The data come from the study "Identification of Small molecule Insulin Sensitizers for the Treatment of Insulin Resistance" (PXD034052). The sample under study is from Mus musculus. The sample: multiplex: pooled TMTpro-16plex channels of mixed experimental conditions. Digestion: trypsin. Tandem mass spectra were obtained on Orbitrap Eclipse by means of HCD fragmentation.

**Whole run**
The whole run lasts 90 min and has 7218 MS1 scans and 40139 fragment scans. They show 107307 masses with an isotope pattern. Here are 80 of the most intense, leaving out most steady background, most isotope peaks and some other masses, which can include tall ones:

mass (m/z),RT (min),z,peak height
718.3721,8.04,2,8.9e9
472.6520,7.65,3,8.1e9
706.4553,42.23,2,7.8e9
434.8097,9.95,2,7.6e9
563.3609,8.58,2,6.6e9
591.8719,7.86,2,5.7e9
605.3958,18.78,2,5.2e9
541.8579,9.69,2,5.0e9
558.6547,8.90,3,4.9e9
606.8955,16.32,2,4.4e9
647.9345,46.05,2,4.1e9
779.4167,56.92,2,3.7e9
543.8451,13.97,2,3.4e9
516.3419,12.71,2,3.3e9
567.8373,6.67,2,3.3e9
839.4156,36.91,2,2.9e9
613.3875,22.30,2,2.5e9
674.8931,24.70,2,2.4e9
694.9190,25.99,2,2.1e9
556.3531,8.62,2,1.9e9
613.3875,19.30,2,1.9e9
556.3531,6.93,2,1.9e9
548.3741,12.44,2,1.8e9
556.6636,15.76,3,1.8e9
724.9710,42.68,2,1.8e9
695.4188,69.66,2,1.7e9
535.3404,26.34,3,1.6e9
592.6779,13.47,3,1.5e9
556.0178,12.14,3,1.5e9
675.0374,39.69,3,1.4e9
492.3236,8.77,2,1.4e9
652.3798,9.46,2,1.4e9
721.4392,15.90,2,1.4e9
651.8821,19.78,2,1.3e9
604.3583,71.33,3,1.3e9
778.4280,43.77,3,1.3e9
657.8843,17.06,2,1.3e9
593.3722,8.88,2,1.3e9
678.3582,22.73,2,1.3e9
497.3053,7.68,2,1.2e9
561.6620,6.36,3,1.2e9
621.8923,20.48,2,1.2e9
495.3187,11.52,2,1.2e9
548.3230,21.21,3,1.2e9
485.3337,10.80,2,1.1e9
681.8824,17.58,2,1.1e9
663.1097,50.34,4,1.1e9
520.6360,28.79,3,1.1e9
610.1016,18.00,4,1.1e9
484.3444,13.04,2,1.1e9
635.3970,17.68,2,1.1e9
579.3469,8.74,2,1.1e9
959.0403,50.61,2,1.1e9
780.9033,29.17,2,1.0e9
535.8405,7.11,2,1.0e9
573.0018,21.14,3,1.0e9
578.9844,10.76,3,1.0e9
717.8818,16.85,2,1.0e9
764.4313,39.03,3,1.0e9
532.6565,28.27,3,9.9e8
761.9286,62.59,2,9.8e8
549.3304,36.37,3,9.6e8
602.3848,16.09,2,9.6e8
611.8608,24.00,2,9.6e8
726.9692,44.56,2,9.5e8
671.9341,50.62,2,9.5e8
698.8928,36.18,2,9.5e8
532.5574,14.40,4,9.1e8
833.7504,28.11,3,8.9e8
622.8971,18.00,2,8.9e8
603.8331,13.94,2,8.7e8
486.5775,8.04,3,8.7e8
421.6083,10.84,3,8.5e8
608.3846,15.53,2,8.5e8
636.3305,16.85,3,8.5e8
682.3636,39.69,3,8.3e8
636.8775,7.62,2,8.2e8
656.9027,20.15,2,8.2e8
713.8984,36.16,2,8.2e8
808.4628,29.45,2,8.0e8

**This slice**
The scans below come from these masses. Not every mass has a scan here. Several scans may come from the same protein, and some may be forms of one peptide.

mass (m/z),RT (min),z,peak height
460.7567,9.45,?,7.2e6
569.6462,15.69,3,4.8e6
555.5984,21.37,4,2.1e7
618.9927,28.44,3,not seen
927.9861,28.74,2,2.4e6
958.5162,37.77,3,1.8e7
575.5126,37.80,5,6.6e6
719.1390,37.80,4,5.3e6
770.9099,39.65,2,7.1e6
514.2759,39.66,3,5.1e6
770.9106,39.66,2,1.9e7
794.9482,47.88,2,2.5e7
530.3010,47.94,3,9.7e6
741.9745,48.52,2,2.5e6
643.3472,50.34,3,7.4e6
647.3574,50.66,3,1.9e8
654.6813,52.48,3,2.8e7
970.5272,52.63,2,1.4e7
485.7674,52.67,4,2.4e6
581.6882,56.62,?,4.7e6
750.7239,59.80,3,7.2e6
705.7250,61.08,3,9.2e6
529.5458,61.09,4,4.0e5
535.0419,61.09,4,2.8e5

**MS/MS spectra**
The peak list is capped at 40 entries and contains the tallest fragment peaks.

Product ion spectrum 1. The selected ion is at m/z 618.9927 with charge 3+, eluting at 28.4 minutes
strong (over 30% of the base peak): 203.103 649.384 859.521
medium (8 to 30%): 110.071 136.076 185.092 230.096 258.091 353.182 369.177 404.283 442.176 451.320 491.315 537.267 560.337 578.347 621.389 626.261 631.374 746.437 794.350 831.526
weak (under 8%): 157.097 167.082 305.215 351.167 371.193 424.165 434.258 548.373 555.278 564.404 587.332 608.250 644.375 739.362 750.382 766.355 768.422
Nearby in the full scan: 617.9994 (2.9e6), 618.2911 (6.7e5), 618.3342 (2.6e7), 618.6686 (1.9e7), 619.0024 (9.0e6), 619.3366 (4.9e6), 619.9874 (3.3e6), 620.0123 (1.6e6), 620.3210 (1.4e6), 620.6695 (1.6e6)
Best candidate: (tmtpro)-VSSAPIPC(cam)PSPSPAPS
Posterior probability: 0.99
Annotated peaks: 185.092 is y2-H2O | 203.103 is y2 | 230.096 is internal PC(cam)-CO | 258.091 is internal PC(cam) | 305.215 is whole tag | 353.182 is y4-H2O | 369.177 is internal PSPS | 371.193 is y4 | 404.283 is b1 | 442.176 is internal PC(cam)PS | 491.315 is b2 | 537.267 is y6-H2O | 555.278 is y6 | 560.337 is b3-H2O | 578.347 is b3 | 621.389 is a4 | 626.261 is internal PC(cam)PSPS | 631.374 is b4-H2O | 649.384 is b4 | 739.362 is y8 | 746.437 is b5 | 831.526 is a6 | 859.521 is b6

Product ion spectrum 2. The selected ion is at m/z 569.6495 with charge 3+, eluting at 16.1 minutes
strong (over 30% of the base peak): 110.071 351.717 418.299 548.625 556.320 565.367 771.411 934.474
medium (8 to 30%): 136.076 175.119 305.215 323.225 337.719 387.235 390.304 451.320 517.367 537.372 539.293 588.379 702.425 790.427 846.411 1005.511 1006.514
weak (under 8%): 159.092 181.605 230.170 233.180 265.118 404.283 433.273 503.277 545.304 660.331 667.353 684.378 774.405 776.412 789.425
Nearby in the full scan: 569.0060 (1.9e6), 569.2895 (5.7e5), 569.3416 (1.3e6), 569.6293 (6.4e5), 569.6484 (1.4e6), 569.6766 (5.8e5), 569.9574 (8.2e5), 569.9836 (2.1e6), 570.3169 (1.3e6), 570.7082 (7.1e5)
Best candidate: (tmtpro)-LFHAYSQPGVQR
Posterior probability: 0.99
Annotated peaks: 110.071 is immonium H | 136.076 is immonium Y | 175.119 is y1 | 305.215 is whole tag | 351.717 is b3^2 | 387.235 is b4^2 | 390.304 is a1 | 418.299 is b1 | 503.277 is b6-H2O^2 | 537.372 is a2 | 539.293 is y5-NH3 | 556.320 is y5 | 565.367 is b2 | 667.353 is y6-NH3 | 684.378 is y6 | 702.425 is b3 | 771.411 is y7 | 934.474 is y8 | 1005.511 is y9 | 1006.514 is y9 isotope

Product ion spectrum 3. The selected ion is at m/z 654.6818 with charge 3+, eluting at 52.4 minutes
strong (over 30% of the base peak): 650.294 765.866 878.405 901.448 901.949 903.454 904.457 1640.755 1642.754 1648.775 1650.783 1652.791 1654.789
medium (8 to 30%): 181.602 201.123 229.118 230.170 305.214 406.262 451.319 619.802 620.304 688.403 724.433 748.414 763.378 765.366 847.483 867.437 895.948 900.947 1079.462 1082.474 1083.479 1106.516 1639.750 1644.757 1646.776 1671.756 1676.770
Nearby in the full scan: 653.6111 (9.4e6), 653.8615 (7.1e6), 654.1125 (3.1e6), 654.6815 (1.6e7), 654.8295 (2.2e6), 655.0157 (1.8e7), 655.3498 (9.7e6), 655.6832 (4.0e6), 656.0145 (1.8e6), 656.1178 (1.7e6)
Best candidate: unidentified

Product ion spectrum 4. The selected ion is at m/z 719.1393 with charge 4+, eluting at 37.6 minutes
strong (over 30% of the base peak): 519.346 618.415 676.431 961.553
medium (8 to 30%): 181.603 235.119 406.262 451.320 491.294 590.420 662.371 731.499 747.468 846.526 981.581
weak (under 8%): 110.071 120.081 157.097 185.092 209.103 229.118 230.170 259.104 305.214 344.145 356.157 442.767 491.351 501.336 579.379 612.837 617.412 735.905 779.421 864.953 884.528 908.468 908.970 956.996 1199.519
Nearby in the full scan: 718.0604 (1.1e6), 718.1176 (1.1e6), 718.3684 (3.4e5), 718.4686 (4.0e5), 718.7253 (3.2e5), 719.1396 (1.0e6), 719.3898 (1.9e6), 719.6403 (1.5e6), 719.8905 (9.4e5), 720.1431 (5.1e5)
Best candidate: (tmtpro)-TLVIDDPSGNSFVENPHAPQK(tmtpro)
Posterior probability: 0.99
Annotated peaks: 110.071 is immonium H | 120.081 is immonium F | 157.097 is internal PS-CO | 185.092 is internal PS | 209.103 is internal HA | 229.118 is internal ID | 235.119 is internal PH | 259.104 is internal SGN | 305.214 is whole tag | 344.145 is internal IDD | 356.157 is internal PSGN | 406.262 is b1 | 442.767 is y5^2 | 451.320 is y1 | 491.294 is y6^2 | 491.351 is a2 | 501.336 is b2-H2O | 519.346 is b2 | 579.379 is y2 | 590.420 is a3 | 612.837 is y8^2 | 618.415 is b3 | 662.371 is y9^2 | 676.431 is y3 | 731.499 is b4 | 735.905 is y10^2 | 747.468 is y4 | 779.421 is y11^2 | 846.526 is b5 | 864.953 is y13^2 | 884.528 is y5 | 908.468 is y14^2 | 908.970 is y14^2 isotope | 956.996 is y15^2 | 961.553 is b6 | 981.581 is y6

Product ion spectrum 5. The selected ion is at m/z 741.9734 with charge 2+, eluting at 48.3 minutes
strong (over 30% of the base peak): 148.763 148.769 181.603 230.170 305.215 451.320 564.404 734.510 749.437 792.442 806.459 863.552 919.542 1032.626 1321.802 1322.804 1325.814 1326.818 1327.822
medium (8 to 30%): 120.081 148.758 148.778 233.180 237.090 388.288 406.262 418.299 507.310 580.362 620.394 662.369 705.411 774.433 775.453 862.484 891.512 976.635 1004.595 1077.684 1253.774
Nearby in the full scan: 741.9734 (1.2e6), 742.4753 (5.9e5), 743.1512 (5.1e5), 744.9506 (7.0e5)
Best candidate: (tmtpro)-TTLEGLLK(tmtpro)
Posterior probability: 0.99
Annotated peaks: 305.215 is whole tag | 406.262 is b1 | 451.320 is y1 | 507.310 is b2 | 564.404 is y2 | 620.394 is b3 | 734.510 is y4 | 749.437 is b4 | 806.459 is b5 | 863.552 is y5 | 919.542 is b6 | 976.635 is y6 | 1032.626 is b7 | 1077.684 is y7

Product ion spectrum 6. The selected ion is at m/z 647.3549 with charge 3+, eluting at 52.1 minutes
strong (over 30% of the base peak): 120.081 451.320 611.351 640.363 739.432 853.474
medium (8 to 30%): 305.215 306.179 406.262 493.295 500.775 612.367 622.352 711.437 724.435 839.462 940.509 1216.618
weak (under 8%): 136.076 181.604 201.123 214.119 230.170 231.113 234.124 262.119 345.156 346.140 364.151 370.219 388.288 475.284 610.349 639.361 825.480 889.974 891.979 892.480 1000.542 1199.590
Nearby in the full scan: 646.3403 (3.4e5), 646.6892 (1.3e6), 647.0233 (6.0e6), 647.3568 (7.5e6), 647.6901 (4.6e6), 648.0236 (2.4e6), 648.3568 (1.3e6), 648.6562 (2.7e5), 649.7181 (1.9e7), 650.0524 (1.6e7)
Best candidate: (tmtpro)-TSFVNFTDIC(cam)K(tmtpro)
Posterior probability: 0.99
Annotated peaks: 120.081 is immonium F | 214.119 is internal VN | 234.124 is internal NF-CO | 262.119 is internal NF | 305.215 is whole tag | 306.179 is y2^2 | 346.140 is internal FTD-H2O | 364.151 is internal FTD | 406.262 is b1 | 451.320 is y1 | 475.284 is b2-H2O | 493.295 is b2 | 611.351 is y2 | 612.367 is a3 | 622.352 is b3-H2O | 640.363 is b3 | 711.437 is a4 | 724.435 is y3 | 739.432 is b4 | 825.480 is a5 | 839.462 is y4 | 853.474 is b5 | 940.509 is y5 | 1000.542 is b6 | 1199.590 is b8-NH3 | 1216.618 is b8

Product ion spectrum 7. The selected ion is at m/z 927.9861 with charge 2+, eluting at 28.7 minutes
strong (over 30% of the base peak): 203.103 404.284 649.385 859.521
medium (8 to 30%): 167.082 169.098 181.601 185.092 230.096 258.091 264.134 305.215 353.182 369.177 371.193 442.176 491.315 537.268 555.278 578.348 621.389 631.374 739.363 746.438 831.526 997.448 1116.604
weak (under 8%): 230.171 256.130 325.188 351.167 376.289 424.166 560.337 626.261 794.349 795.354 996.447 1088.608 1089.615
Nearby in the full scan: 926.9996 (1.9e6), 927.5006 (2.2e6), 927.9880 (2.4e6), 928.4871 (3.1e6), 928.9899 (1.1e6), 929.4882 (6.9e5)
The same neutral mass as scan 1, in a different charge state and at about the same time. The peaks in common include that scan's b3, b4, b5, b6, y2, y4, y6 and y8.
Best candidate: (tmtpro)-VSSAPIPC(cam)PSPSPAPS
Posterior probability: 0.99
Annotated peaks: 169.098 is internal AP | 185.092 is y2-H2O | 203.103 is y2 | 230.096 is internal PC(cam)-CO | 256.130 is y3-H2O | 258.091 is internal PC(cam) | 305.215 is whole tag | 353.182 is y4-H2O | 369.177 is internal PSPS | 371.193 is y4 | 376.289 is a1 | 404.284 is b1 | 442.176 is internal PC(cam)PS | 491.315 is b2 | 537.268 is y6-H2O | 555.278 is y6 | 560.337 is b3-H2O | 578.348 is b3 | 621.389 is a4 | 626.261 is internal PC(cam)PSPS | 631.374 is b4-H2O | 649.385 is b4 | 739.363 is y8 | 746.438 is b5 | 831.526 is a6 | 859.521 is b6 | 996.447 is y10 | 1088.608 is a8 | 1089.615 is a8 isotope | 1116.604 is b8

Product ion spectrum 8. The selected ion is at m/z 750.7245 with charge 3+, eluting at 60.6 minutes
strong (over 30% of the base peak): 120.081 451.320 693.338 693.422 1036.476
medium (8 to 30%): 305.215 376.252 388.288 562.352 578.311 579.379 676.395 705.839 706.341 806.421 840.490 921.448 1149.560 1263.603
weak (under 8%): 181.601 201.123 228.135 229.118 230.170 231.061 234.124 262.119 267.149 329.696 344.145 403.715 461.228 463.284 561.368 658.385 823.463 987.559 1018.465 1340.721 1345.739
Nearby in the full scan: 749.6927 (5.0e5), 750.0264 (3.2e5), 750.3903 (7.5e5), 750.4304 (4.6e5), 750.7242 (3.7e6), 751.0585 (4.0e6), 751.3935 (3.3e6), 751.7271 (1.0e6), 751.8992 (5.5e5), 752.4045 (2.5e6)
Best candidate: (tmtpro)-ASDDLDDLNFFNQK(tmtpro)
Posterior probability: 0.99
Annotated peaks: 120.081 is immonium F | 201.123 is internal DL-CO | 228.135 is internal LN | 229.118 is internal DL | 231.061 is internal DD | 234.124 is internal NF-CO | 262.119 is internal NF | 305.215 is whole tag | 344.145 is internal DDL | 376.252 is b1 | 451.320 is y1 | 463.284 is b2 | 561.368 is y2-H2O | 562.352 is y2-NH3 | 578.311 is b3 | 579.379 is y2 | 676.395 is y3-NH3 | 693.338 is b4 | 693.422 is y3 | 806.421 is b5 | 823.463 is y4-NH3 | 840.490 is y4 | 921.448 is b6 | 987.559 is y5 | 1018.465 is b7-H2O | 1036.476 is b7 | 1149.560 is b8 | 1263.603 is b9

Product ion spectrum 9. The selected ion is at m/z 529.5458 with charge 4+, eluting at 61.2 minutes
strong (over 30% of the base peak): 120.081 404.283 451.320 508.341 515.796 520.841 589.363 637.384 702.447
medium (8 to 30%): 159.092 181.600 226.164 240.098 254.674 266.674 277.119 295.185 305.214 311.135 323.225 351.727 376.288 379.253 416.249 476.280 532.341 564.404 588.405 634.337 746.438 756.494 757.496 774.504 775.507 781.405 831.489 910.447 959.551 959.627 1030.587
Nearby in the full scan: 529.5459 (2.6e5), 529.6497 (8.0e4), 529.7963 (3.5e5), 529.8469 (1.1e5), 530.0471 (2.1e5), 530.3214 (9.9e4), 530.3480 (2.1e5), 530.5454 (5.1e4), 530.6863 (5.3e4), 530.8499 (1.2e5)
Best candidate: (tmtpro)-VQGLEQAVDSFEGK(tmtpro)
Posterior probability: 0.99
Annotated peaks: 120.081 is immonium F | 226.164 is y1^2 | 254.674 is y2^2 | 277.119 is internal FE | 305.214 is whole tag | 376.288 is a1 | 404.283 is b1 | 451.320 is y1 | 508.341 is y2 | 532.341 is b2 | 589.363 is b3 | 637.384 is y3 | 702.447 is b4 | 831.489 is b5 | 959.551 is b6 | 1030.587 is b7

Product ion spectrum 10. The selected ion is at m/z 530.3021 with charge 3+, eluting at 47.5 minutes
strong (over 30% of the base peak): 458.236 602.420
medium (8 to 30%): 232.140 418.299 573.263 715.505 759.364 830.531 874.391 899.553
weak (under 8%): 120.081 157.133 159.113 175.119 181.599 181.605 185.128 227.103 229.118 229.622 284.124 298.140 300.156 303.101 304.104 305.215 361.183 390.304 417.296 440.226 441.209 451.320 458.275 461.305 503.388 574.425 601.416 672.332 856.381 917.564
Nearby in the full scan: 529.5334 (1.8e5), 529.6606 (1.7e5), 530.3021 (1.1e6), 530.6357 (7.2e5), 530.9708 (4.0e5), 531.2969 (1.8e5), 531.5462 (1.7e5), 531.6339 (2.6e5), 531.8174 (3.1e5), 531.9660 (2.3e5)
Best candidate: (tmtpro)-LLALDSVDPEGR
Posterior probability: 0.99
Annotated peaks: 157.133 is internal LA-CO | 175.119 is y1 | 185.128 is internal LA | 227.103 is internal PE | 229.118 is internal LD | 229.622 is y4^2 | 232.140 is y2 | 284.124 is internal PEG | 300.156 is internal ALD | 305.215 is whole tag | 361.183 is y3 | 390.304 is a1 | 418.299 is b1 | 440.226 is y4-H2O | 441.209 is y4-NH3 | 458.236 is y4 | 503.388 is a2 | 573.263 is y5 | 574.425 is a3 | 602.420 is b3 | 672.332 is y6 | 715.505 is b4 | 759.364 is y7 | 830.531 is b5 | 856.381 is y8-H2O | 874.391 is y8 | 899.553 is b6-H2O | 917.564 is b6

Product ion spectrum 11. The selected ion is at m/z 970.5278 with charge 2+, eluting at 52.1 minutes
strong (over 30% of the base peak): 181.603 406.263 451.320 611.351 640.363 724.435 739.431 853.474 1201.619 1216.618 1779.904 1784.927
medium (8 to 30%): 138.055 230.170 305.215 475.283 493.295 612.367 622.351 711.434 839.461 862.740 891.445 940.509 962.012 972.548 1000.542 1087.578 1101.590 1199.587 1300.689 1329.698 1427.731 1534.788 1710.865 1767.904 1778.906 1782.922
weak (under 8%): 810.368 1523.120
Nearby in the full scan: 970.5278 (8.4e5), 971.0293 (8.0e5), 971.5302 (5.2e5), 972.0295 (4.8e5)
The same neutral mass as scan 6, at another charge and at about the same time. The peaks in common include scan 6's b5, b6, b8, y1, y2, y3, y4 and y5.
Best candidate: (tmtpro)-TSFVNFTDIC(cam)K(tmtpro)
Posterior probability: 0.99
Annotated peaks: 305.215 is whole tag | 406.263 is b1 | 451.320 is y1 | 475.283 is b2-H2O | 493.295 is b2 | 611.351 is y2 | 612.367 is a3 | 622.351 is b3-H2O | 640.363 is b3 | 711.434 is a4 | 724.435 is y3 | 739.431 is b4 | 839.461 is y4 | 853.474 is b5 | 940.509 is y5 | 962.012 is precursor-NH3^2 | 972.548 is a6 | 1000.542 is b6 | 1087.578 is y6 | 1101.590 is b7 | 1199.587 is b8-NH3 | 1201.619 is y7 | 1216.618 is b8 | 1300.689 is y8 | 1329.698 is b9 | 1534.788 is y10

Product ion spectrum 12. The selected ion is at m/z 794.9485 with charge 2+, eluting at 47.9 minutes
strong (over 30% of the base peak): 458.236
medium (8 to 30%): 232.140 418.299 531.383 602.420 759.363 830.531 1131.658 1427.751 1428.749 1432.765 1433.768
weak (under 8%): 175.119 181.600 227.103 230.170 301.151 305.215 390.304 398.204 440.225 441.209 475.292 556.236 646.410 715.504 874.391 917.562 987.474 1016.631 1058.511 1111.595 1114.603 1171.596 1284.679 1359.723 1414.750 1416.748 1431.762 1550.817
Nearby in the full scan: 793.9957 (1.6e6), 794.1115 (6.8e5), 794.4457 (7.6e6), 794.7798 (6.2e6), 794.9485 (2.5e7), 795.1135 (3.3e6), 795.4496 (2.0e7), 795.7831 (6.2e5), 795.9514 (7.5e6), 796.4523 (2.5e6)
Same neutral mass as scan 10, at another charge and at about the same time. Recurring here: that scan's b4, b5, b6, y1, y2, y4, y7 and y8.
Best candidate: (tmtpro)-LLALDSVDPEGR
Posterior probability: 0.99
Annotated peaks: 175.119 is y1 | 227.103 is internal PE | 232.140 is y2 | 305.215 is whole tag | 390.304 is a1 | 418.299 is b1 | 440.225 is y4-H2O | 441.209 is y4-NH3 | 458.236 is y4 | 531.383 is b2 | 556.236 is y5-NH3 | 602.420 is b3 | 715.504 is b4 | 759.363 is y7 | 830.531 is b5 | 874.391 is y8 | 917.562 is b6 | 987.474 is y9 | 1016.631 is b7 | 1058.511 is y10 | 1131.658 is b8 | 1171.596 is y11

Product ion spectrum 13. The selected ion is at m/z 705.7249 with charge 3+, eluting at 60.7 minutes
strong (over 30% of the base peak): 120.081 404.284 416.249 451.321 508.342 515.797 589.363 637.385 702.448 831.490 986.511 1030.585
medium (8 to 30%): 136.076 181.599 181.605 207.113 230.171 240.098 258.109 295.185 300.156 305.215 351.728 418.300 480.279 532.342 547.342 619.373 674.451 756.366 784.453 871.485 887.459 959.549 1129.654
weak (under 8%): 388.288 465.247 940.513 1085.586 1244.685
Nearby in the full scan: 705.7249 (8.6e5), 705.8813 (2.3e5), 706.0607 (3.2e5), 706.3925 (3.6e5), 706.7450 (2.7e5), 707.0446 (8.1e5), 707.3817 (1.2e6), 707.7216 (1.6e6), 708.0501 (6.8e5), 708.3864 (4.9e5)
Same neutral mass as scan 9, at another charge. Recurring here: that scan's b3, b4, b5, b6, b7, y1, y2 and y3.
Best candidate: (tmtpro)-VQGLEQAVDSFEGK(tmtpro)
Posterior probability: 0.99
Annotated peaks: 120.081 is immonium F | 240.098 is internal EQ-H2O | 258.109 is internal EQ | 300.156 is internal GLE | 305.215 is whole tag | 404.284 is b1 | 451.321 is y1 | 508.342 is y2 | 532.342 is b2 | 589.363 is b3 | 619.373 is y3-H2O | 637.385 is y3 | 674.451 is a4 | 702.448 is b4 | 784.453 is y4 | 831.490 is b5 | 871.485 is y5 | 959.549 is b6 | 986.511 is y6 | 1030.585 is b7 | 1085.586 is y7 | 1129.654 is b8 | 1244.685 is b9

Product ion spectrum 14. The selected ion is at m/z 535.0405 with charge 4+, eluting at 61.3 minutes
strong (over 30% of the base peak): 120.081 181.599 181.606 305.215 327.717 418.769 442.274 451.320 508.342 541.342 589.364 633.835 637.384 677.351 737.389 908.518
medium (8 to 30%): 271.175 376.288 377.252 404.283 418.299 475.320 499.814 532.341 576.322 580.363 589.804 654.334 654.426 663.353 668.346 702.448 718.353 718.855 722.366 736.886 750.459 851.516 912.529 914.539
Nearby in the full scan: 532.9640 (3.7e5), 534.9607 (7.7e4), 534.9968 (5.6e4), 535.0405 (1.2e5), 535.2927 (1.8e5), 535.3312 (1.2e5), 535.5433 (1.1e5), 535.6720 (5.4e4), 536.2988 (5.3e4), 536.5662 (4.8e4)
Relative to scan 9, the neutral mass is about 21.98 Da heavier. Shared peaks include scan 9's b1, b2, b3, b4, y1, y2 and y3.
Best candidate: (tmtpro)-VQGLEQAVDSFEGK(tmtpro), carrying a sodium ion in place of a proton (+21.982 Da) at an undetermined site
Posterior probability: 0.90
Annotated peaks: 120.081 is immonium F | 305.215 is whole tag | 376.288 is a1 | 404.283 is b1 | 451.320 is y1 | 508.342 is y2 | 532.341 is b2 | 589.364 is b3 | 589.804 is y8^2 | 637.384 is y3 | 702.448 is b4 | 718.353 is y10^2 | 718.855 is y10^2 isotope

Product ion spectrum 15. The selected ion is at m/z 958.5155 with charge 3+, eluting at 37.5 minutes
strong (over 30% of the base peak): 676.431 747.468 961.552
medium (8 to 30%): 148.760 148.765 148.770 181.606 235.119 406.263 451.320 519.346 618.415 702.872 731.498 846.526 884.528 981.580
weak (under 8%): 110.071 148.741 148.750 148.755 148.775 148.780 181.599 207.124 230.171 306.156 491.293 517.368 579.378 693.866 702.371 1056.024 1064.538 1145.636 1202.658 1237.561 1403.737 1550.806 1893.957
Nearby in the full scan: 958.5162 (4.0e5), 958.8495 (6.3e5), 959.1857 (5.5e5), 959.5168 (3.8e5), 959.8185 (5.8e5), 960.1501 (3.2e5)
The same neutral mass as scan 4, in a different charge state and at about the same time. The peaks in common include scan 4's b6, y1, y2, y3, y4, y5, y6 and y6^2.
Best candidate: (tmtpro)-TLVIDDPSGNSFVENPHAPQK(tmtpro)
Posterior probability: 0.99
Annotated peaks: 110.071 is immonium H | 207.124 is internal PH-CO | 235.119 is internal PH | 306.156 is internal PHA | 406.263 is b1 | 451.320 is y1 | 491.293 is y6^2 | 519.346 is b2 | 579.378 is y2 | 618.415 is b3 | 676.431 is y3 | 731.498 is b4 | 747.468 is y4 | 846.526 is b5 | 884.528 is y5 | 961.552 is b6 | 981.580 is y6 | 1145.636 is b8 | 1202.658 is b9 | 1403.737 is b11 | 1550.806 is b12

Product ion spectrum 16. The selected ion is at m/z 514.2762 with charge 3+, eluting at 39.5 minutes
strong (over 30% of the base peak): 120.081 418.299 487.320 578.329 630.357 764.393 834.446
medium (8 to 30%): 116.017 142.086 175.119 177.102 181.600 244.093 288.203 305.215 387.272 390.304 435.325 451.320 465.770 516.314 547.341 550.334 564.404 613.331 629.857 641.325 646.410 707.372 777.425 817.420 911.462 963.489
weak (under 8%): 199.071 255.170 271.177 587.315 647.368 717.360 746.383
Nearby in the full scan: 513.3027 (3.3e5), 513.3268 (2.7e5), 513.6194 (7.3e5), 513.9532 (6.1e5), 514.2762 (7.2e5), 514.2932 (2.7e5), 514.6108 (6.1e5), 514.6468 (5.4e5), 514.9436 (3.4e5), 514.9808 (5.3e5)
Best candidate: (tmtpro)-LC(cam)EGFNEVLR
Posterior probability: 0.99
Annotated peaks: 120.081 is immonium F | 175.119 is y1 | 244.093 is internal NE | 271.177 is y2-NH3 | 288.203 is y2 | 305.215 is whole tag | 387.272 is y3 | 390.304 is a1 | 418.299 is b1 | 516.314 is y4 | 550.334 is a2 | 578.329 is b2 | 613.331 is y5-NH3 | 630.357 is y5 | 707.372 is b3 | 746.383 is b4-H2O | 764.393 is b4 | 777.425 is y6 | 817.420 is y7-NH3 | 834.446 is y7 | 911.462 is b5 | 963.489 is y8

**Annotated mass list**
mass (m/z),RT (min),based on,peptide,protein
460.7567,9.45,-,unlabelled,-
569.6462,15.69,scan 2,(tmtpro)-LFHAYSQPGVQR,Bag3
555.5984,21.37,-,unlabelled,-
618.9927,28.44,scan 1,(tmtpro)-VSSAPIPC(cam)PSPSPAPS,Bag3
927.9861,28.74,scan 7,(tmtpro)-VSSAPIPC(cam)PSPSPAPS,Bag3
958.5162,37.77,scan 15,(tmtpro)-TLVIDDPSGNSFVENPHAPQK(tmtpro),Zpr1
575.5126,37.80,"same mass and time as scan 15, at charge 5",(tmtpro)-TLVIDDPSGNSFVENPHAPQK(tmtpro),Zpr1
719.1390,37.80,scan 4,(tmtpro)-TLVIDDPSGNSFVENPHAPQK(tmtpro),Zpr1
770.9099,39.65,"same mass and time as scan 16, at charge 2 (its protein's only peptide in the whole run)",(tmtpro)-LC(cam)EGFNEVLR,Chchd2 (rests on one peptide)
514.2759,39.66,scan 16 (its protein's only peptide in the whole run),(tmtpro)-LC(cam)EGFNEVLR,Chchd2 (rests on one peptide)
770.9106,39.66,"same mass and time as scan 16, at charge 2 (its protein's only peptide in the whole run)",(tmtpro)-LC(cam)EGFNEVLR,Chchd2 (rests on one peptide)
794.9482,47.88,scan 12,(tmtpro)-LLALDSVDPEGR,Bag3
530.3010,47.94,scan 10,(tmtpro)-LLALDSVDPEGR,Bag3
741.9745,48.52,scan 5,(tmtpro)-TTLEGLLK(tmtpro),Zpr1
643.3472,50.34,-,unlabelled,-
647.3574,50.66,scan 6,(tmtpro)-TSFVNFTDIC(cam)K(tmtpro),Eif2s2
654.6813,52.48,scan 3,unlabelled,-
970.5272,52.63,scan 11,(tmtpro)-TSFVNFTDIC(cam)K(tmtpro),Eif2s2
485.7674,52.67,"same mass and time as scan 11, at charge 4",(tmtpro)-TSFVNFTDIC(cam)K(tmtpro),Eif2s2
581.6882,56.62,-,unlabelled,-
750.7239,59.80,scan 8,(tmtpro)-ASDDLDDLNFFNQK(tmtpro),Eif2s2
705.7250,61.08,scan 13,(tmtpro)-VQGLEQAVDSFEGK(tmtpro),Bag3
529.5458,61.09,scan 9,(tmtpro)-VQGLEQAVDSFEGK(tmtpro),Bag3
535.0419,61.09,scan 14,(tmtpro)-VQGLEQAVDSFEGK(tmtpro) with a sodium ion in place of a proton (+21.982 Da); the site is not settled,Bag3

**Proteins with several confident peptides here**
- Scans 1, 2, 7, 9, 10, 12, 13 and 14: 4 peptides of BAG family molecular chaperone regulator 3 (Bag3, Q9JLV1). These scans cover residues 112-123, 371-386, 437-450 and 467-478 of its 577 residues.
- Scans 4, 5 and 15: 2 peptides of Zinc finger protein ZPR1 (Zpr1, Q62384). These scans cover residues 193-213 and 352-359 of its 459 residues.
- Scans 6, 8 and 11: 2 peptides of Eukaryotic translation initiation factor 2 subunit 2 (Eif2s2, Q99L45). These scans cover residues 66-79 and 215-225 of its 331 residues.